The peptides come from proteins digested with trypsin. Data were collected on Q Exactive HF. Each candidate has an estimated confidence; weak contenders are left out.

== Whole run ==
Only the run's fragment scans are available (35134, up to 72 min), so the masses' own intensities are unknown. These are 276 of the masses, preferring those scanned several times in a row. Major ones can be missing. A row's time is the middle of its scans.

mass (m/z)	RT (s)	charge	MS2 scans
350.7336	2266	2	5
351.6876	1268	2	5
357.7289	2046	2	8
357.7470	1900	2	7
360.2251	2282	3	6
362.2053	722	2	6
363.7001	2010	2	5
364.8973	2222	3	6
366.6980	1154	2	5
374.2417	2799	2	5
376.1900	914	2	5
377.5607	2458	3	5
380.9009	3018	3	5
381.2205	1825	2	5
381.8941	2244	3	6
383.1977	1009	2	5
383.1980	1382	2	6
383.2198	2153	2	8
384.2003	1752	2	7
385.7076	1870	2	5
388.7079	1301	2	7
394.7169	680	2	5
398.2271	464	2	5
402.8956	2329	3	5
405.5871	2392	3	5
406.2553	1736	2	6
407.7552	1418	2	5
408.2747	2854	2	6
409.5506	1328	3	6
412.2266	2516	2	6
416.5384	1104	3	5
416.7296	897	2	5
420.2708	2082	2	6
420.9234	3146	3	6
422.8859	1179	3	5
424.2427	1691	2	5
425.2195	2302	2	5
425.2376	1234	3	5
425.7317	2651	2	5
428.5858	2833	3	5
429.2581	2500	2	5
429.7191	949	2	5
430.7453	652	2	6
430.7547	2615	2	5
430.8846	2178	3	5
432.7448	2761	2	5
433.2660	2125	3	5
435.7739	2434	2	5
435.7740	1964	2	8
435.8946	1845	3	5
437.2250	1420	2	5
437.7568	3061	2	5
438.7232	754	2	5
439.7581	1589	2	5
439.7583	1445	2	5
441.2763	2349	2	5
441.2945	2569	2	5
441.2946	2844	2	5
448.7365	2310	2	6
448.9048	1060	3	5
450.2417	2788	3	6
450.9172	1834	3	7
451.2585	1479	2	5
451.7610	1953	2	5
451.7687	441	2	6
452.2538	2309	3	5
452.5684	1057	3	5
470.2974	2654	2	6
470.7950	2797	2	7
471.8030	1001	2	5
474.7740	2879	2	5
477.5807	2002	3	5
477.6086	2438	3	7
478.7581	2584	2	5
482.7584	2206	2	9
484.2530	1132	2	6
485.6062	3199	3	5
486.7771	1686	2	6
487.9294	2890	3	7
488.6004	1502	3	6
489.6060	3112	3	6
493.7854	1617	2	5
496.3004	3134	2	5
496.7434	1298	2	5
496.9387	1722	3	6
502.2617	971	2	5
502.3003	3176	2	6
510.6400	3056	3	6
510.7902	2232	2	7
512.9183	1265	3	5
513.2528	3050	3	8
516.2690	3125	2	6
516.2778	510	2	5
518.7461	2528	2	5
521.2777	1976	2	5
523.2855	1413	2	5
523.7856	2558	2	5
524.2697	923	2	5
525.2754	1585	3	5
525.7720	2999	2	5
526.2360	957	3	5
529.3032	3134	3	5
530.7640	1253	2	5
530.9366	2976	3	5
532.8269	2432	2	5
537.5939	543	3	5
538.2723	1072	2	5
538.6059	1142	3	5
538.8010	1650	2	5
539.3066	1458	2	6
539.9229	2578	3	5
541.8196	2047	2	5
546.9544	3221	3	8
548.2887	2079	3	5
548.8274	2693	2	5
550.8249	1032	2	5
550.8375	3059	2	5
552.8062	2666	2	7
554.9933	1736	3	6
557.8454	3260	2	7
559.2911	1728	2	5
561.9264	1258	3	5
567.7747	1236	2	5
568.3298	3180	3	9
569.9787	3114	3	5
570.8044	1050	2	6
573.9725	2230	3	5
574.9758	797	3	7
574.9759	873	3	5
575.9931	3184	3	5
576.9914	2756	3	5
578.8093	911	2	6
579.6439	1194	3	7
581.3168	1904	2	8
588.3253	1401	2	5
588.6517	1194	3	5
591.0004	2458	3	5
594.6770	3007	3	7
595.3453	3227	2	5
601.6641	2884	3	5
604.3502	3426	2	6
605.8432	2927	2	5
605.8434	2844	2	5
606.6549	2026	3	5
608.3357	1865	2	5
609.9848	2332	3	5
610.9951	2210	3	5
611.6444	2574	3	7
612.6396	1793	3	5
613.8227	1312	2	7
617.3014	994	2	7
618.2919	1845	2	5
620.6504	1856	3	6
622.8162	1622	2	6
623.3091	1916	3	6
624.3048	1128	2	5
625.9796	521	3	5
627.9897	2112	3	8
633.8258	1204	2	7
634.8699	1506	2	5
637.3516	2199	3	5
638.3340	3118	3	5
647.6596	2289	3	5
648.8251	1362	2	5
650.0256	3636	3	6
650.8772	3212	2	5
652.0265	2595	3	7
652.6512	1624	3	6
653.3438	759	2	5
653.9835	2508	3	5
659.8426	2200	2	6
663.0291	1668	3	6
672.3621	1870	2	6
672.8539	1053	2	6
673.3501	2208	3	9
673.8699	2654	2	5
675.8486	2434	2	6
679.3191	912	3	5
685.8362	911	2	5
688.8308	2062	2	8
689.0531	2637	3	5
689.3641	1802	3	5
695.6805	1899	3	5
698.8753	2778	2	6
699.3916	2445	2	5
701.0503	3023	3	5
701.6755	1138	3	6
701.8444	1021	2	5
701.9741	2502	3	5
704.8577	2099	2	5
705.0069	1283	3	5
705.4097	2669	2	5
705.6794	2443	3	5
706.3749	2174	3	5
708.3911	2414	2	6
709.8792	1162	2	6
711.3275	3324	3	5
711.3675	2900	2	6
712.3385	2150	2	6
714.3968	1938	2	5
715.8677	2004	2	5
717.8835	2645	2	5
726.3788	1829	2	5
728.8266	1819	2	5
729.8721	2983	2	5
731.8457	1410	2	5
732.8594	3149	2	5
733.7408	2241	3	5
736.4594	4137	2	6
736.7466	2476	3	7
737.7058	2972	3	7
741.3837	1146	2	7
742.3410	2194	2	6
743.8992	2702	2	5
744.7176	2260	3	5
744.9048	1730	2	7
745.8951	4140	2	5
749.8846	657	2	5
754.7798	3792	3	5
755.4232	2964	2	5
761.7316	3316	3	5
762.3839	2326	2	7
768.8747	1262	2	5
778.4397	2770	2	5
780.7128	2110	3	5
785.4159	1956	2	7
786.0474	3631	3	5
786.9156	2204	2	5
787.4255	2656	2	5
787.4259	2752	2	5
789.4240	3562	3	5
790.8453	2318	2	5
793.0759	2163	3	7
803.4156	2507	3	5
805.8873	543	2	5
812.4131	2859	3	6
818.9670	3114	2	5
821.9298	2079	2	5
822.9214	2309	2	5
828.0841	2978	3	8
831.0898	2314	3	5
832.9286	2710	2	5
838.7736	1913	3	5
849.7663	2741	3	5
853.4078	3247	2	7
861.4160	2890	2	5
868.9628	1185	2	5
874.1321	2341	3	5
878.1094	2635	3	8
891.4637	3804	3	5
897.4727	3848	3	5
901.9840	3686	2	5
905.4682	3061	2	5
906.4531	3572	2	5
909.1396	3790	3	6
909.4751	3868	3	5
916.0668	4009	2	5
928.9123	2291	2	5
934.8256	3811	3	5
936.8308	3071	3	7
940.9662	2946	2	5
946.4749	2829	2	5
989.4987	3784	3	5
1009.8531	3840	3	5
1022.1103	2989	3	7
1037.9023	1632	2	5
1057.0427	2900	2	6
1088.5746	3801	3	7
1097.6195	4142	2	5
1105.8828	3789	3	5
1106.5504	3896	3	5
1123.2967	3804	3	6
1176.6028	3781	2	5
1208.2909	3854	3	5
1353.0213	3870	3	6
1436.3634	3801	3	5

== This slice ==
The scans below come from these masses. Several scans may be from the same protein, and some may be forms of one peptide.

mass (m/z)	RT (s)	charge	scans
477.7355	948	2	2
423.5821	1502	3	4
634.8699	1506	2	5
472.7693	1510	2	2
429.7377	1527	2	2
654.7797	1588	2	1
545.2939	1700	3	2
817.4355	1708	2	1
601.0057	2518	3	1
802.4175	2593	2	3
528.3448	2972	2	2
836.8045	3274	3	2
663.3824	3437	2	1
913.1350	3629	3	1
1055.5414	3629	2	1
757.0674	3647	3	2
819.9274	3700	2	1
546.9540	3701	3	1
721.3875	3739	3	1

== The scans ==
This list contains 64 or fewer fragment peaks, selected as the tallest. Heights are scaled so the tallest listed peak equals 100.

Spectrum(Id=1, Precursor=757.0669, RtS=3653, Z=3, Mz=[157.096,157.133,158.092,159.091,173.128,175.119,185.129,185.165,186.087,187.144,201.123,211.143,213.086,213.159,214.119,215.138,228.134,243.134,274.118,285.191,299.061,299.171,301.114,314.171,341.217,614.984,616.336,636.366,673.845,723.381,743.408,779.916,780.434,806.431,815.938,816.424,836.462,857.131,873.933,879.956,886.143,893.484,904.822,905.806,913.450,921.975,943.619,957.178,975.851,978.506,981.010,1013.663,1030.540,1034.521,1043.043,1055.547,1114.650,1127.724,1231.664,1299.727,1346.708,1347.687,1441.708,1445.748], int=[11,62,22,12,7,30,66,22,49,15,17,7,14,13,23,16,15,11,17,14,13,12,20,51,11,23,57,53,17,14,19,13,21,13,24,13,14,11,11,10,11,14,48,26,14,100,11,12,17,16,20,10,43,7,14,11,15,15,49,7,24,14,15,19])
Rank 1: AIELPN[Deamidated]AMENAGAALIREVASK (prob. 0.55); else AIELPNAMEN[Deamidated]AGAALIREVASK (prob. 0.15)
Same sequence; the site is what is uncertain.
Annotation under the best match:
y11 1114.65
y13 1299.73
y16++ 815.94
y18++ 921.98
y19++ 978.51
y20++ 1043.04
b2 185.13
b3 314.17
y18-NH3++ 913.45
y20-NH3++ 1034.52
a2 157.13

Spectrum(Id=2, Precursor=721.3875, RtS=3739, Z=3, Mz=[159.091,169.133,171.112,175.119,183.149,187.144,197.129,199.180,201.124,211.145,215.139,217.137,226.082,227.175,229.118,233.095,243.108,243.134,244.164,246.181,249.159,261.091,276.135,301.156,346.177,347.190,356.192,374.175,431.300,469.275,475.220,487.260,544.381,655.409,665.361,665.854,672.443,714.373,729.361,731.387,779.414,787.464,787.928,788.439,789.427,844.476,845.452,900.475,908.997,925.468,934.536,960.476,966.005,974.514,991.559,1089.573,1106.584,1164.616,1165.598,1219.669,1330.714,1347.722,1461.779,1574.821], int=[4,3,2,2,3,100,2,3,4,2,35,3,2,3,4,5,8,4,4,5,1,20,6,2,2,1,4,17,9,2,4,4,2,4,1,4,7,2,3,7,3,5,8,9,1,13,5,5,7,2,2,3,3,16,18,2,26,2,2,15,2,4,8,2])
Rank 1: TLMELLNQLDGFDQLGKVK (prob. 0.99)
Annotation:
y2 246.18
y4 431.30
y5 544.38
y6 672.44
y7 787.46
y8 934.54
y9 991.56
y10 1106.58
y11 1219.67
y12 1347.72
y13 1461.78
y13++ 731.39
y14++ 787.93
y15++ 844.48
y16++ 909.00
y17++ 974.51
b2 215.14
b3 346.18
b4 475.22
y6-NH3 655.41
y10-NH3 1089.57
y12-NH3 1330.71
y12-H2O++ 665.36
y12-NH3++ 665.85
y14-NH3++ 779.41
y16-NH3++ 900.48
y17-NH3++ 966.01
b2-H2O 197.13
b8-H2O 925.47
a2 187.14
int. LG 171.11
int. LL-CO 199.18
int. LD-CO 201.12
int. LL 227.18
int. LD 229.12
int. ME-CO 233.10
int. NQ 243.11
int. EL 243.13
int. ME 261.09
int. LNQ 356.19
int. LME 374.18
int. LLNQ 469.28
int. LMEL 487.26

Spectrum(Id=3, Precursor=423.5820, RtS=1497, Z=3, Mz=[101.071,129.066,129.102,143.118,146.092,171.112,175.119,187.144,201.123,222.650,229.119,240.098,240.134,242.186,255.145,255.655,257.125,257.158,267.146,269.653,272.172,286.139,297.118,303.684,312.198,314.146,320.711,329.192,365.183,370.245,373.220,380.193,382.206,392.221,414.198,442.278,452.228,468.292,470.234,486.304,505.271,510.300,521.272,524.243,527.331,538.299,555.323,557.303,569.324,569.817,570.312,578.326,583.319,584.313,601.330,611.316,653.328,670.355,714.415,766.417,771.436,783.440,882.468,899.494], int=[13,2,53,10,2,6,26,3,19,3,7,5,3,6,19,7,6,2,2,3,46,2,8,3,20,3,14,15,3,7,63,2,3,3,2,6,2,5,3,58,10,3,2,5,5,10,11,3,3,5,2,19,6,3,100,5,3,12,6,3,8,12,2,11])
Rank 1: IKQQGLDITPR (prob. 0.99)
Annotation:
y1 175.12
y2 272.17
y3 373.22
y4 486.30
y5 601.33
y6 714.42
y7 771.44
y8 899.49
y10++ 578.33
b2 242.19
b3 370.25
b5 555.32
b7 783.44
b7++ 392.22
y2-NH3 255.15
y4-H2O 468.29
y5-H2O 583.32
y8-NH3 882.47
y9-H2O++ 505.27
y10-H2O++ 569.32
y10-NH3++ 569.82
b5-NH3 538.30
b5-NH3++ 269.65
a5 527.33
int. GL-CO 143.12
int. GL 171.11
int. LD-CO 201.12
int. LD 229.12
int. QQ 257.13
int. KQ 257.16
int. GLD 286.14
int. QQG 314.15
int. QGLD 414.20
immonium Q 101.07

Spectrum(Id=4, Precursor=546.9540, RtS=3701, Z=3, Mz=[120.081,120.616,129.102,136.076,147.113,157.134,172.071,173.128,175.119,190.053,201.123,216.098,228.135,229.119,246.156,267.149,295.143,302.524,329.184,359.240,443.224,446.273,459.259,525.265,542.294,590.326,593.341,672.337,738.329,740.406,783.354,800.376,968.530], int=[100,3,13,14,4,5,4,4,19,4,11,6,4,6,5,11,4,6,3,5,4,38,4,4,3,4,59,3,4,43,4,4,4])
Rank 1: TNLNVEEVFFSIGR[Methyl] (prob. 0.60)
Annotation:
y2 246.16
y3 359.24
y4 446.27
y5 593.34
y6 740.41
b2 216.10
b3 329.18
b4 443.22
b5 542.29
b7 800.38
b5-NH3 525.27
b7-NH3 783.35
int. SI-CO 173.13
int. SI 201.12
int. NL 228.14
int. VE 229.12
int. FF-CO 267.15
int. FF 295.14
immonium F 120.08

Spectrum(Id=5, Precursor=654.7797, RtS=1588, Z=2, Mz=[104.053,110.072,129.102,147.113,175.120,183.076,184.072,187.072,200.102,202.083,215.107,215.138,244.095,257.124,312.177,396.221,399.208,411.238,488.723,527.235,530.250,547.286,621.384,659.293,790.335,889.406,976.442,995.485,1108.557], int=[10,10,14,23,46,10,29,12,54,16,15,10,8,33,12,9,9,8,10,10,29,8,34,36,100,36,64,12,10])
Rank 1: GSGMSVMEMSHR (prob. 0.99)
Annotation:
y1 175.12
y2 312.18
y3 399.21
y4 530.25
y5 659.29
y6 790.34
y7 889.41
y8 976.44
y8++ 488.72
b3 202.08
b3-H2O 184.07
immonium M 104.05
immonium H 110.07

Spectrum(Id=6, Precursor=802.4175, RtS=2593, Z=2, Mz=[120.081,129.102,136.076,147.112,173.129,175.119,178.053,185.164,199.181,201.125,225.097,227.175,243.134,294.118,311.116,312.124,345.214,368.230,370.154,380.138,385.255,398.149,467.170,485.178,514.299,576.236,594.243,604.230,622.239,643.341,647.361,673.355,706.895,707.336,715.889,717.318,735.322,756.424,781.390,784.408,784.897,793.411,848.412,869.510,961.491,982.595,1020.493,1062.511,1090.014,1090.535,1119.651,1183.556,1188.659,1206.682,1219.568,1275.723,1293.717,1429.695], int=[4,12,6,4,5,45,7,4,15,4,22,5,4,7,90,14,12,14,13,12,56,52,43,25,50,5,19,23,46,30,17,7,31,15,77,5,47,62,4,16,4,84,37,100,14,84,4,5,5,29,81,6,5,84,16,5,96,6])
Rank 1: [Acetyl]-MHSSHLLLEEPIR (prob. 0.99)
Annotation:
y1 175.12
y3 385.26
y4 514.30
y5 643.34
y6 756.42
y7 869.51
y8 982.60
y9 1119.65
y10 1206.68
y11 1293.72
y11++ 647.36
y12++ 715.89
b2 311.12
b3 398.15
b4 485.18
b5 622.24
b6 735.32
b7 848.41
b8 961.49
b9 1090.54
b10 1219.57
y3-NH3 368.23
y10-H2O 1188.66
b3-H2O 380.14
b4-H2O 467.17
b5-H2O 604.23
b6-H2O 717.32
a3 370.15
a5 594.24
prec-H2O++ 793.41
int. LL-CO 199.18
int. HS 225.10
int. LL 227.18
int. LE 243.13

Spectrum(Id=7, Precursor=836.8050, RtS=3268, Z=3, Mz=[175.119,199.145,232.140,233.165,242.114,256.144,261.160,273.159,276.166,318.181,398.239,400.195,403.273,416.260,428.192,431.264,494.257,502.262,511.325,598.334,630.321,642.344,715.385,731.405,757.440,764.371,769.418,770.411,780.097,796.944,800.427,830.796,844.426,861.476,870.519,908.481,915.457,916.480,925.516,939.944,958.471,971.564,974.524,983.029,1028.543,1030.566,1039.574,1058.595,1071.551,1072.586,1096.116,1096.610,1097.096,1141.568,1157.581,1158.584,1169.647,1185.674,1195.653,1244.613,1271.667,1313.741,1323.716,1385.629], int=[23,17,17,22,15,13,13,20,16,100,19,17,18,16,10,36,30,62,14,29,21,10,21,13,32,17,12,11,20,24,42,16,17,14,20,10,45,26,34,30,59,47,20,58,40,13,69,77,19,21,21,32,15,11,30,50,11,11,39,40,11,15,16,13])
Rank 1: unidentified

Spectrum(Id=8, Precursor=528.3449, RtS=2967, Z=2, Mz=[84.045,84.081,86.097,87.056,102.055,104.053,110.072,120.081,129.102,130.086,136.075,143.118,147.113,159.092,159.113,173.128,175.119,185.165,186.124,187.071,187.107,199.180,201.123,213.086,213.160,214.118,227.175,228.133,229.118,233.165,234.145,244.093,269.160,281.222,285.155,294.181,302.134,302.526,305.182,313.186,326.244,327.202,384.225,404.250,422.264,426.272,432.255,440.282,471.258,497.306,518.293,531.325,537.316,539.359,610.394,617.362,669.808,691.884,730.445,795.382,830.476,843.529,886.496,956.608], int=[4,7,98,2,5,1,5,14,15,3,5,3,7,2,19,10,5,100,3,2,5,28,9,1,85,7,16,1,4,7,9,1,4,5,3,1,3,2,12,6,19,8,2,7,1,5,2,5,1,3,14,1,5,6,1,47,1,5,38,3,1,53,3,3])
Rank 1: VLLIVNVASK (prob. 0.99)
Annotation:
y1 147.11
y2 234.15
y3 305.18
y4 404.25
y5 518.29
y6 617.36
y7 730.45
y8 843.53
y8++ 422.26
y9 956.61
b2 213.16
b3 326.24
y1-H2O 129.10
y1-NH3 130.09
a2 185.17
int. VN-CO 186.12
int. LL-CO 199.18
int. VN 214.12
int. LL 227.18
int. NVA 285.16
int. VNV 313.19
int. IVN 327.20
int. VNVA 384.23
int. IVNV 426.27
immonium K-NH3 84.08
immonium L/I 86.10
immonium N 87.06

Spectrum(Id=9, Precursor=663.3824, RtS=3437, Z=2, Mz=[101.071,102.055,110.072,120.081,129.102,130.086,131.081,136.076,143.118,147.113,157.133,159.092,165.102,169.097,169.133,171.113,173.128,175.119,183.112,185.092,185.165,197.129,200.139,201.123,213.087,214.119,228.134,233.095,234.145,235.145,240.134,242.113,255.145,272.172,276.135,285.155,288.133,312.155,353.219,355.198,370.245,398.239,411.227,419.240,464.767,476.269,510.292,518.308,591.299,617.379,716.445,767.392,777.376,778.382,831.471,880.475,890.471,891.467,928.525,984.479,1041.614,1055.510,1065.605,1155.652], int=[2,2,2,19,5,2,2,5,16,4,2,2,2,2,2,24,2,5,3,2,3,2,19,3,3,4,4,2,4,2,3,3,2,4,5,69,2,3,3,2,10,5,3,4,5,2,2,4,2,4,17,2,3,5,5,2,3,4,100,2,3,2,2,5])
Rank 1: AVNIPDVVVFPR (prob. 0.99)
Annotation:
y1 175.12
y2 272.17
y3 419.24
y4 518.31
y5 617.38
y6 716.45
y7 831.47
y8 928.53
y8++ 464.77
y9 1041.61
y10 1155.65
b2 171.11
b3 285.16
b4 398.24
y2-NH3 255.15
a2 143.12
a4 370.25
int. PD-CO 185.09
int. NI-CO 200.14
int. PD 213.09
int. VN 214.12
int. NI 228.13
int. PDV 312.16
int. PDVV 411.23
int. PDVVV 510.29
immonium F 120.08

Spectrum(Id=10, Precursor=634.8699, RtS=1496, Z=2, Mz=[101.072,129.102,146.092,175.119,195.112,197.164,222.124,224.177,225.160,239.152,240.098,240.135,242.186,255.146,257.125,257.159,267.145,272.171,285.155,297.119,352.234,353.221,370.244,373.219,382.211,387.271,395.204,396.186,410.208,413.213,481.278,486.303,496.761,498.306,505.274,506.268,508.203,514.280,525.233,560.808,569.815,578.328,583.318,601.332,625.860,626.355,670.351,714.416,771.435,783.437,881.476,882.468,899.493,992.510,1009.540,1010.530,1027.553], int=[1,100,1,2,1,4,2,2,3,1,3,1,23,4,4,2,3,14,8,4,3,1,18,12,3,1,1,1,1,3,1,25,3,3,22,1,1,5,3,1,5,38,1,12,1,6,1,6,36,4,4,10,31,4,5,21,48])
Same neutral mass as scan 3, in a different charge state and at about the same time. The peaks in common include that scan's y2, y3, y4, y5, y6, y7, y8 and y10++.
Rank 1: IKQQGLDITPR (prob. 0.99)
Annotation:
y1 175.12
y2 272.17
y3 373.22
y4 486.30
y5 601.33
y6 714.42
y7 771.44
y8 899.49
y9 1027.55
y9++ 514.28
y10++ 578.33
b2 242.19
b3 370.24
b4 498.31
b7 783.44
y2-NH3 255.15
y5-H2O 583.32
y8-H2O 881.48
y8-NH3 882.47
y9-H2O 1009.54
y9-NH3 1010.53
y9-H2O++ 505.27
y10-NH3++ 569.82
b2-H2O 224.18
b2-NH3 225.16
b3-H2O 352.23
b3-NH3 353.22
b4-NH3 481.28
prec-H2O++ 625.86
prec-NH3++ 626.36
int. QQ 257.13
int. KQ 257.16
immonium Q 101.07

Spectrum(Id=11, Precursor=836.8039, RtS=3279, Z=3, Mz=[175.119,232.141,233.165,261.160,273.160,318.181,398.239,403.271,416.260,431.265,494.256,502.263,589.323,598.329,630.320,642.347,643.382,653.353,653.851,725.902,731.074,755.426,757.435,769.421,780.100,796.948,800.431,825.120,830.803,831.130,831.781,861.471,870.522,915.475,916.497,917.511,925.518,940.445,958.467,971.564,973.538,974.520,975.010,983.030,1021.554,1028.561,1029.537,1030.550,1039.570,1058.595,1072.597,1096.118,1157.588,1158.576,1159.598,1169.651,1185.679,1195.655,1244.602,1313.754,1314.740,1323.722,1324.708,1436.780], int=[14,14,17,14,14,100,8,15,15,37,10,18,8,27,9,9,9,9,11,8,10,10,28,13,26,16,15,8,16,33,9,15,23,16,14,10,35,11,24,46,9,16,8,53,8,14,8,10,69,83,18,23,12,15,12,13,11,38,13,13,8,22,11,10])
Rank 1: unassigned

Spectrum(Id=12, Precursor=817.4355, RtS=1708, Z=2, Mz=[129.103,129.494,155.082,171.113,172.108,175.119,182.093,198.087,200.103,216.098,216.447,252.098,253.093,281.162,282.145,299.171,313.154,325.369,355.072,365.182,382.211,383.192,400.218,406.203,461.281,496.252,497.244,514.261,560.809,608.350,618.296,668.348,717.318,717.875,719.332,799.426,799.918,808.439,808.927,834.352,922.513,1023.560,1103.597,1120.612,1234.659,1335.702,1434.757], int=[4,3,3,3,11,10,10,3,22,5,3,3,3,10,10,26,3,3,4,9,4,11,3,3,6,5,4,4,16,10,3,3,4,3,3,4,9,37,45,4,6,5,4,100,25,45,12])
Rank 1: QAVTNPTNTIFGSKR (prob. 0.99)
Annotation:
y1 175.12
y8 922.51
y9 1023.56
y10 1120.61
y10++ 560.81
y11 1234.66
y12 1335.70
y12++ 668.35
y13 1434.76
b2 200.10
b3 299.17
b4 400.22
b5 514.26
y10-NH3 1103.60
b2-H2O 182.09
b3-H2O 281.16
b3-NH3 282.15
b4-H2O 382.21
b4-NH3 383.19
b5-H2O 496.25
a2 172.11
prec-H2O++ 808.44
prec-NH3++ 808.93
int. AV 171.11
int. TN-H2O 198.09
int. TN 216.10

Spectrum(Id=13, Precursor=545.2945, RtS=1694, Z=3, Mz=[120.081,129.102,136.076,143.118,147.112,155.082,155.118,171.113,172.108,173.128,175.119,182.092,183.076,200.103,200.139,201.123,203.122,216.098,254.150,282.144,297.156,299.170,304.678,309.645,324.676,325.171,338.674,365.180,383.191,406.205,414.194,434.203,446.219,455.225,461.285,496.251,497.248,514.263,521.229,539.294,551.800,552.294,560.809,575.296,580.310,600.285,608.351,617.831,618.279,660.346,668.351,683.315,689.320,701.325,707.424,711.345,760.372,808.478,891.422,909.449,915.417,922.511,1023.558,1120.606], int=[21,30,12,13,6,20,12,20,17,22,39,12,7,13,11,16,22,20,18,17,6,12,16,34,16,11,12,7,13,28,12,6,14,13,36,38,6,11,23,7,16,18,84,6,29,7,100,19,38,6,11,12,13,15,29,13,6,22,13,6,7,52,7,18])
The same neutral mass as scan 12, at another charge and at about the same time. Shared peaks include that scan's b3, b5, y1, y8, y9, y10, y10++ and y12++.
Rank 1: QAVTNPTNTIFGSKR (prob. 0.99)
Annotation:
y1 175.12
y6 707.42
y8 922.51
y9 1023.56
y10 1120.61
y10++ 560.81
y11++ 617.83
y12++ 668.35
b2 200.10
b3 299.17
b5 514.26
y10-H2O++ 551.80
y10-NH3++ 552.29
b2-H2O 182.09
b2-NH3 183.08
b3-NH3 282.14
b4-NH3 383.19
b5-H2O 496.25
b9-H2O 909.45
a2 172.11
prec-H2O+++ 539.29
int. AV-CO 143.12
int. AV 171.11
int. TN 216.10
immonium F 120.08
Likely also present: TVHDFTVDTPDGSSR (3+, m/z 545.25): b2 201.12, y4 406.21, y5 521.23, b6 701.33, b8 915.42

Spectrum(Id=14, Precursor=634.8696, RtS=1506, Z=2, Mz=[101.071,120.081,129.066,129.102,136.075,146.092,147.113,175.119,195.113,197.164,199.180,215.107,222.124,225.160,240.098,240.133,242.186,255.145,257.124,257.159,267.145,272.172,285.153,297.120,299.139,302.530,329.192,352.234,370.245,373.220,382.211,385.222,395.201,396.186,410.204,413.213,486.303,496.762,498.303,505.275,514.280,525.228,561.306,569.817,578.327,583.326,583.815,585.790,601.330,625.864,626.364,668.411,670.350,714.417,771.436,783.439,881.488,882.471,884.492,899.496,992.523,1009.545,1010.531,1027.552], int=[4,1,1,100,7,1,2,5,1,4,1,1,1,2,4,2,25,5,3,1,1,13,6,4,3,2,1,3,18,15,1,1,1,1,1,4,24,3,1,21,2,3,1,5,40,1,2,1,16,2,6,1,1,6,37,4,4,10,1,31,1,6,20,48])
The same neutral mass as scan 3, at another charge and at about the same time. Shared peaks include scan 3's y2, y3, y4, y5, y6, y7, y8 and y10++.
Rank 1: IKQQGLDITPR (prob. 0.99)
Annotation:
y1 175.12
y2 272.17
y3 373.22
y4 486.30
y5 601.33
y6 714.42
y7 771.44
y8 899.50
y9 1027.55
y9++ 514.28
y10++ 578.33
b2 242.19
b3 370.25
b4 498.30
b6 668.41
b7 783.44
y2-NH3 255.15
y5-H2O 583.33
y8-H2O 881.49
y8-NH3 882.47
y9-H2O 1009.55
y9-NH3 1010.53
y9-H2O++ 505.28
y10-NH3++ 569.82
b2-NH3 225.16
b3-H2O 352.23
prec-H2O++ 625.86
int. QQ 257.12
int. KQ 257.16
int. KQQ 385.22
immonium Q 101.07

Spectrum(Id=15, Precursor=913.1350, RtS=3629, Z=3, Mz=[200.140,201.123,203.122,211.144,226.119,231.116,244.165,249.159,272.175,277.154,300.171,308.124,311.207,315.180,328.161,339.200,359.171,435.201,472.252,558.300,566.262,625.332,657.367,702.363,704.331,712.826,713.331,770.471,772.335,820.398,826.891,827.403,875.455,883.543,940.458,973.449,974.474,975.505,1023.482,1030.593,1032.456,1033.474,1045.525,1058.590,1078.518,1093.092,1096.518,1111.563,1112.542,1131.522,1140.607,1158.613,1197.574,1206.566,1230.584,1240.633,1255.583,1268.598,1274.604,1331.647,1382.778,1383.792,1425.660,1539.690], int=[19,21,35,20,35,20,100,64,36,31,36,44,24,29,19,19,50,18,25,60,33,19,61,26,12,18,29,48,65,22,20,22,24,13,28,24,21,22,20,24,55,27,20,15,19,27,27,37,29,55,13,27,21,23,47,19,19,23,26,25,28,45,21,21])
Rank 1: RPASNMDPYVVTSM[Oxidation]IAETTLLWKP with an M+1 precursor (prob. 0.90)
Annotation:
y2 244.17
y9 1058.59
b7 772.34
b8++ 435.20
b9 1032.46
b10 1131.52
b10++ 566.26
b11 1230.58
b12 1331.65
y21-H2O++ 1197.57

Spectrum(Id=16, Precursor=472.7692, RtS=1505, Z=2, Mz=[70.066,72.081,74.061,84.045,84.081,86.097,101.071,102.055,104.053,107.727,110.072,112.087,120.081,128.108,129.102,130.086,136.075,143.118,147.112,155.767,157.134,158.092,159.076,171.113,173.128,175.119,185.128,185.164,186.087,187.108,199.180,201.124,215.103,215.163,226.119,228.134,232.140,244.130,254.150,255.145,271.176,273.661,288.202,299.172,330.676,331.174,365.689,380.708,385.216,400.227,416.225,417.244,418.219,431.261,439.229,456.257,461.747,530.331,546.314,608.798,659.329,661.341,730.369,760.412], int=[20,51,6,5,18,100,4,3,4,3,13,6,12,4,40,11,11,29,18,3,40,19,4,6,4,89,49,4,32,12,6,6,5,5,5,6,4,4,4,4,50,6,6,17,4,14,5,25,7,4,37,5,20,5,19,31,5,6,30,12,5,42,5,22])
Rank 1: LAVDKWGR (prob. 0.99)
Annotation:
y1 175.12
y2 232.14
y3 418.22
y4 546.31
y4++ 273.66
y5 661.34
y5++ 331.17
y6 760.41
y6++ 380.71
y7++ 416.23
b2 185.13
y1-NH3 158.09
a2 157.13
int. AV-CO 143.12
int. AV 171.11
int. VD-CO 187.11
int. VD 215.10
int. DK 244.13
immonium V 72.08
immonium K-NH3 84.08
immonium L/I 86.10
immonium R-NH3 112.09

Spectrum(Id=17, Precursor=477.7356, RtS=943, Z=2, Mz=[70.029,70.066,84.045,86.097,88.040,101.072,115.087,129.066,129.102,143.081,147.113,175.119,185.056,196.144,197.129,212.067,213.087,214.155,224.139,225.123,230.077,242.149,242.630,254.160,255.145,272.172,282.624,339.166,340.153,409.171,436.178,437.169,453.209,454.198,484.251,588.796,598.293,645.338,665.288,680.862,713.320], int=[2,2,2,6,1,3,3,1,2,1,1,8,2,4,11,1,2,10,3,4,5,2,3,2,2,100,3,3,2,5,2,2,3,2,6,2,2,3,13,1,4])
Rank 1: QLDPNDPR (prob. 0.30); else QLDNPPDR (prob. 0.20)
Annotation under the best match:
y1 175.12
y2 272.17
y5 598.29
y6 713.32
b2 242.15
y2-H2O 254.16
y2-NH3 255.15
b2-H2O 224.14
b2-NH3 225.12
b3-H2O 339.17
b3-NH3 340.15
b6-H2O 665.29
a1 101.07
a2 214.16
int. DP 213.09
int. ND 230.08
immonium P 70.07
immonium Q-NH3 84.05
immonium L/I 86.10
immonium D 88.04

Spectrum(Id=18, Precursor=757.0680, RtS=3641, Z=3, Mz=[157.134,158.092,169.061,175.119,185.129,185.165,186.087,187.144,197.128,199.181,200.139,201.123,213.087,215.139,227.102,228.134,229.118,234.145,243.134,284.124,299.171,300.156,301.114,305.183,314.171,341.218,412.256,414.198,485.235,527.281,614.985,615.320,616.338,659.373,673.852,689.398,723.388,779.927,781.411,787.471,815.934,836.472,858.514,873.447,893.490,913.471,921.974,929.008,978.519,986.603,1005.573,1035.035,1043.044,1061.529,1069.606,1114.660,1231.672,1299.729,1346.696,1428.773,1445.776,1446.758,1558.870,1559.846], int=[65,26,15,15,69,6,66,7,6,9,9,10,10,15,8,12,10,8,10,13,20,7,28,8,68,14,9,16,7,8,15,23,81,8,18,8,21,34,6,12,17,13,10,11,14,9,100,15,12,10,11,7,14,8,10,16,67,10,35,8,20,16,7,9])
Rank 1: AIELPN[Deamidated]AMENAGAALIREVASK (prob. 0.99)
Annotation:
y2 234.15
y3 305.18
y6 689.40
y9 986.60
y11 1114.66
y13 1299.73
y14 1428.77
y16++ 815.93
y17++ 873.45
y18++ 921.97
y19++ 978.52
y20++ 1043.04
b2 185.13
b3 314.17
y18-NH3++ 913.47
a2 157.13
int. PN[Deamidated]A 284.12
int. EVA 300.16

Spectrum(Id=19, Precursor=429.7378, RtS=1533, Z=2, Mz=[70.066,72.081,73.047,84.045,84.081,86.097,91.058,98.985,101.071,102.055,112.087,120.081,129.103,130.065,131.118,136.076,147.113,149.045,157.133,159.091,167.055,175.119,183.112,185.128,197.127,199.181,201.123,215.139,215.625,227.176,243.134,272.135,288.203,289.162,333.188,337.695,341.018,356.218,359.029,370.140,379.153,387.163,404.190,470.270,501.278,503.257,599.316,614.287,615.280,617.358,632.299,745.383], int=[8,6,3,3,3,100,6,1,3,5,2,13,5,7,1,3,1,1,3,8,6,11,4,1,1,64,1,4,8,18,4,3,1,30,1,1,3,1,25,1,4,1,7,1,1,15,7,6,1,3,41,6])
Rank 1: LLEVDNR (prob. 0.90)
Annotation:
y1 175.12
y2 289.16
y3 404.19
y4 503.26
y5 632.30
y6 745.38
b2 227.18
b3 356.22
y2-NH3 272.14
y3-NH3 387.16
y5-H2O 614.29
a2 199.18
int. LE-CO 215.14
int. LE 243.13
immonium V 72.08
immonium E-H2O 84.05
immonium L/I 86.10
immonium E 102.06
immonium R-NH3 112.09

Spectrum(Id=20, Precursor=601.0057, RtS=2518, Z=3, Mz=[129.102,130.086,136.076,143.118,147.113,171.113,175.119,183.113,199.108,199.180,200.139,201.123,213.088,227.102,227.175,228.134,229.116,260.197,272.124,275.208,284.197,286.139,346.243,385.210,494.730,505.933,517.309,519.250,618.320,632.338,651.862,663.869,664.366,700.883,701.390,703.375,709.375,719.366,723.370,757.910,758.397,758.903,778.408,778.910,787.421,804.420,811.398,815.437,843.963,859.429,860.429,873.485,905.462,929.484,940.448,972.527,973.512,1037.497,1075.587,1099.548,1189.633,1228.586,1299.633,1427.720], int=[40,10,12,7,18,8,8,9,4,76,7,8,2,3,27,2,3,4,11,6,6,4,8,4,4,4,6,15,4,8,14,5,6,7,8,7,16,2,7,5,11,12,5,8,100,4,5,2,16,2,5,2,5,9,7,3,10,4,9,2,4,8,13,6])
Rank 1: IIGVDLNPARFEEAKK with an M+1 precursor (prob. 0.99)
Annotation:
y1 147.11
y2 275.21
y3 346.24
y9 1075.59
y10 1189.63
y11++ 651.86
y12++ 709.38
y13++ 758.90
y14++ 787.42
y15++ 843.96
b2 227.18
b3 284.20
y1-H2O 129.10
y1-NH3 130.09
y14-H2O++ 778.41
y14-NH3++ 778.91
b13-NH3++ 719.37
a2 199.18
int. IG-CO 143.12
int. IG 171.11
int. AK 200.14
int. LN 228.13
int. GVD 272.12
int. IGVD 385.21

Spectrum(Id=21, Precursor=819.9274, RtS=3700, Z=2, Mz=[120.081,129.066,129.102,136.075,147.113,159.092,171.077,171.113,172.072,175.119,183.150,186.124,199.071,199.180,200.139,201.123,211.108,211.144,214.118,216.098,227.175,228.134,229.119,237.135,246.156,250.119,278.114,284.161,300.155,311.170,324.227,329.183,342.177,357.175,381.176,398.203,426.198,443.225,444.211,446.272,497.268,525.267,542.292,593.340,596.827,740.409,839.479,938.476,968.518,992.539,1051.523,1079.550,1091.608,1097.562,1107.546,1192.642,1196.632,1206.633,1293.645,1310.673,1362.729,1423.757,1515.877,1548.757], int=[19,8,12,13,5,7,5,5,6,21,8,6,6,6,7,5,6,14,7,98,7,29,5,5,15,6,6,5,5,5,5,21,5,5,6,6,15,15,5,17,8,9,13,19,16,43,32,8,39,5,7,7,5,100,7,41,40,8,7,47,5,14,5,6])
Rank 1: TNLNVEEVFFSIGR[Methyl] (prob. 0.40)
Annotation:
y2 246.16
y4 446.27
y5 593.34
y6 740.41
y7 839.48
y8 968.52
y9 1097.56
y10 1196.63
y11 1310.67
y12 1423.76
b2 216.10
b3 329.18
b4 443.23
b5 542.29
y9-H2O 1079.55
y11-NH3 1293.65
b2-NH3 199.07
b3-H2O 311.17
b4-NH3 426.20
b5-NH3 525.27
int. IG 171.11
int. NV-CO 186.12
int. NL-CO 200.14
int. SI 201.12
int. VE-H2O 211.11
int. NV 214.12
int. NL 228.13
int. VE 229.12
int. NLN 342.18
immonium F 120.08

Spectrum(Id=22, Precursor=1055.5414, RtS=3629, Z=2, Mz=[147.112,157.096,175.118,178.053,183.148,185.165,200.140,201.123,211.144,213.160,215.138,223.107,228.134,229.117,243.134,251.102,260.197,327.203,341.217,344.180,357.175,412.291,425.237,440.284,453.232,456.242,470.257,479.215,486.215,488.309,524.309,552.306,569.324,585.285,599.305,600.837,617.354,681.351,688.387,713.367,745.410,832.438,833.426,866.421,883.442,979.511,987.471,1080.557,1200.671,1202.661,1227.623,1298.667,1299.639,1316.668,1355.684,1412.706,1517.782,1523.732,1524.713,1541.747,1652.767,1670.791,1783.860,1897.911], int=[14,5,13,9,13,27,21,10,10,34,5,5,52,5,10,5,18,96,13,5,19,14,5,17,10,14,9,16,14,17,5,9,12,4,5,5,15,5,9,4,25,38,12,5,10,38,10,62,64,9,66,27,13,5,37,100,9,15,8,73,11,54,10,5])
Rank 1: FIIEGAN[Deamidated]HPTDPEADEILK (prob. 0.15); else FIIEGANHPTDPEADEILK with an M+1 precursor (prob. 0.10); else VLAGSIRREMALEEFC[Carbamidomethyl]TK (prob. 0.05)
Annotation under the best match:
y1 147.11
y2 260.20
y5 617.35
y6 688.39
y11 1227.62
b8 883.44
b8-NH3 866.42

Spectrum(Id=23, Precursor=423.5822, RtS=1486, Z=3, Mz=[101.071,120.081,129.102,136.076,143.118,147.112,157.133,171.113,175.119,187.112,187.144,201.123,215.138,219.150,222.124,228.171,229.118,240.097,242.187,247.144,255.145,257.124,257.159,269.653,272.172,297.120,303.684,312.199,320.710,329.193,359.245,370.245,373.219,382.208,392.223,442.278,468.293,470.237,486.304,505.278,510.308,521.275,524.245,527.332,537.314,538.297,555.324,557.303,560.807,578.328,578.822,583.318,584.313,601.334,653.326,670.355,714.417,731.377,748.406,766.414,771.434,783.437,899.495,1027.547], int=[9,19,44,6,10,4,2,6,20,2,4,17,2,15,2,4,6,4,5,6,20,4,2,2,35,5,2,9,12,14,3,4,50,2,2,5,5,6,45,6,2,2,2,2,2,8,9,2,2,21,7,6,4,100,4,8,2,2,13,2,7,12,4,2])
Same neutral mass as scan 14, at another charge and at about the same time. Recurring here: scan 14's y3, y4, y5, y6, y7, y8, y9 and y10++.
Rank 1: IKQQGLDITPR (prob. 0.99)
Annotation:
y1 175.12
y2 272.17
y3 373.22
y3++ 187.11
y4 486.30
y5 601.33
y6 714.42
y7 771.43
y8 899.50
y9 1027.55
y10++ 578.33
b2 242.19
b3 370.25
b5 555.32
b7 783.44
b7++ 392.22
y2-NH3 255.15
y4-H2O 468.29
y5-H2O 583.32
y9-H2O++ 505.28
b5-H2O 537.31
b5-NH3 538.30
b5-NH3++ 269.65
b7-NH3 766.41
a5 527.33
int. GL-CO 143.12
int. GL 171.11
int. IT-CO 187.14
int. LD-CO 201.12
int. IT 215.14
int. LD 229.12
int. QQ 257.12
int. KQ 257.16
immonium Q 101.07

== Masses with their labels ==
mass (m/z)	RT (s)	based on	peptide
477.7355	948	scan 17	QLDPNDPR (only a guess)
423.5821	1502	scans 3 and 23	IKQQGLDITPR
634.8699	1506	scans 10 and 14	IKQQGLDITPR
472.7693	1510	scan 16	LAVDKWGR
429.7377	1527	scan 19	LLEVDNR
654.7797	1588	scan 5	GSGMSVMEMSHR
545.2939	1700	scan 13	QAVTNPTNTIFGSKR
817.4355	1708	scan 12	QAVTNPTNTIFGSKR
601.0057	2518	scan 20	IIGVDLNPARFEEAKK with an M+1 precursor
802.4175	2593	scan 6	[Acetyl]-MHSSHLLLEEPIR
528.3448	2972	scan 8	VLLIVNVASK
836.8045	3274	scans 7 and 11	unknown
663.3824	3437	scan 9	AVNIPDVVVFPR
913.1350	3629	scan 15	RPASNMDPYVVTSM[Oxidation]IAETTLLWKP with an M+1 precursor
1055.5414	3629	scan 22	FIIEGAN[Deamidated]HPTDPEADEILK (only a guess)
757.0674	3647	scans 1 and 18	AIELPN[Deamidated]AMENAGAALIREVASK
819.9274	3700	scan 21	TNLNVEEVFFSIGR[Methyl] (only a guess)
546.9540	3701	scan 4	TNLNVEEVFFSIGR[Methyl] (uncertain)
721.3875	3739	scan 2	TLMELLNQLDGFDQLGKVK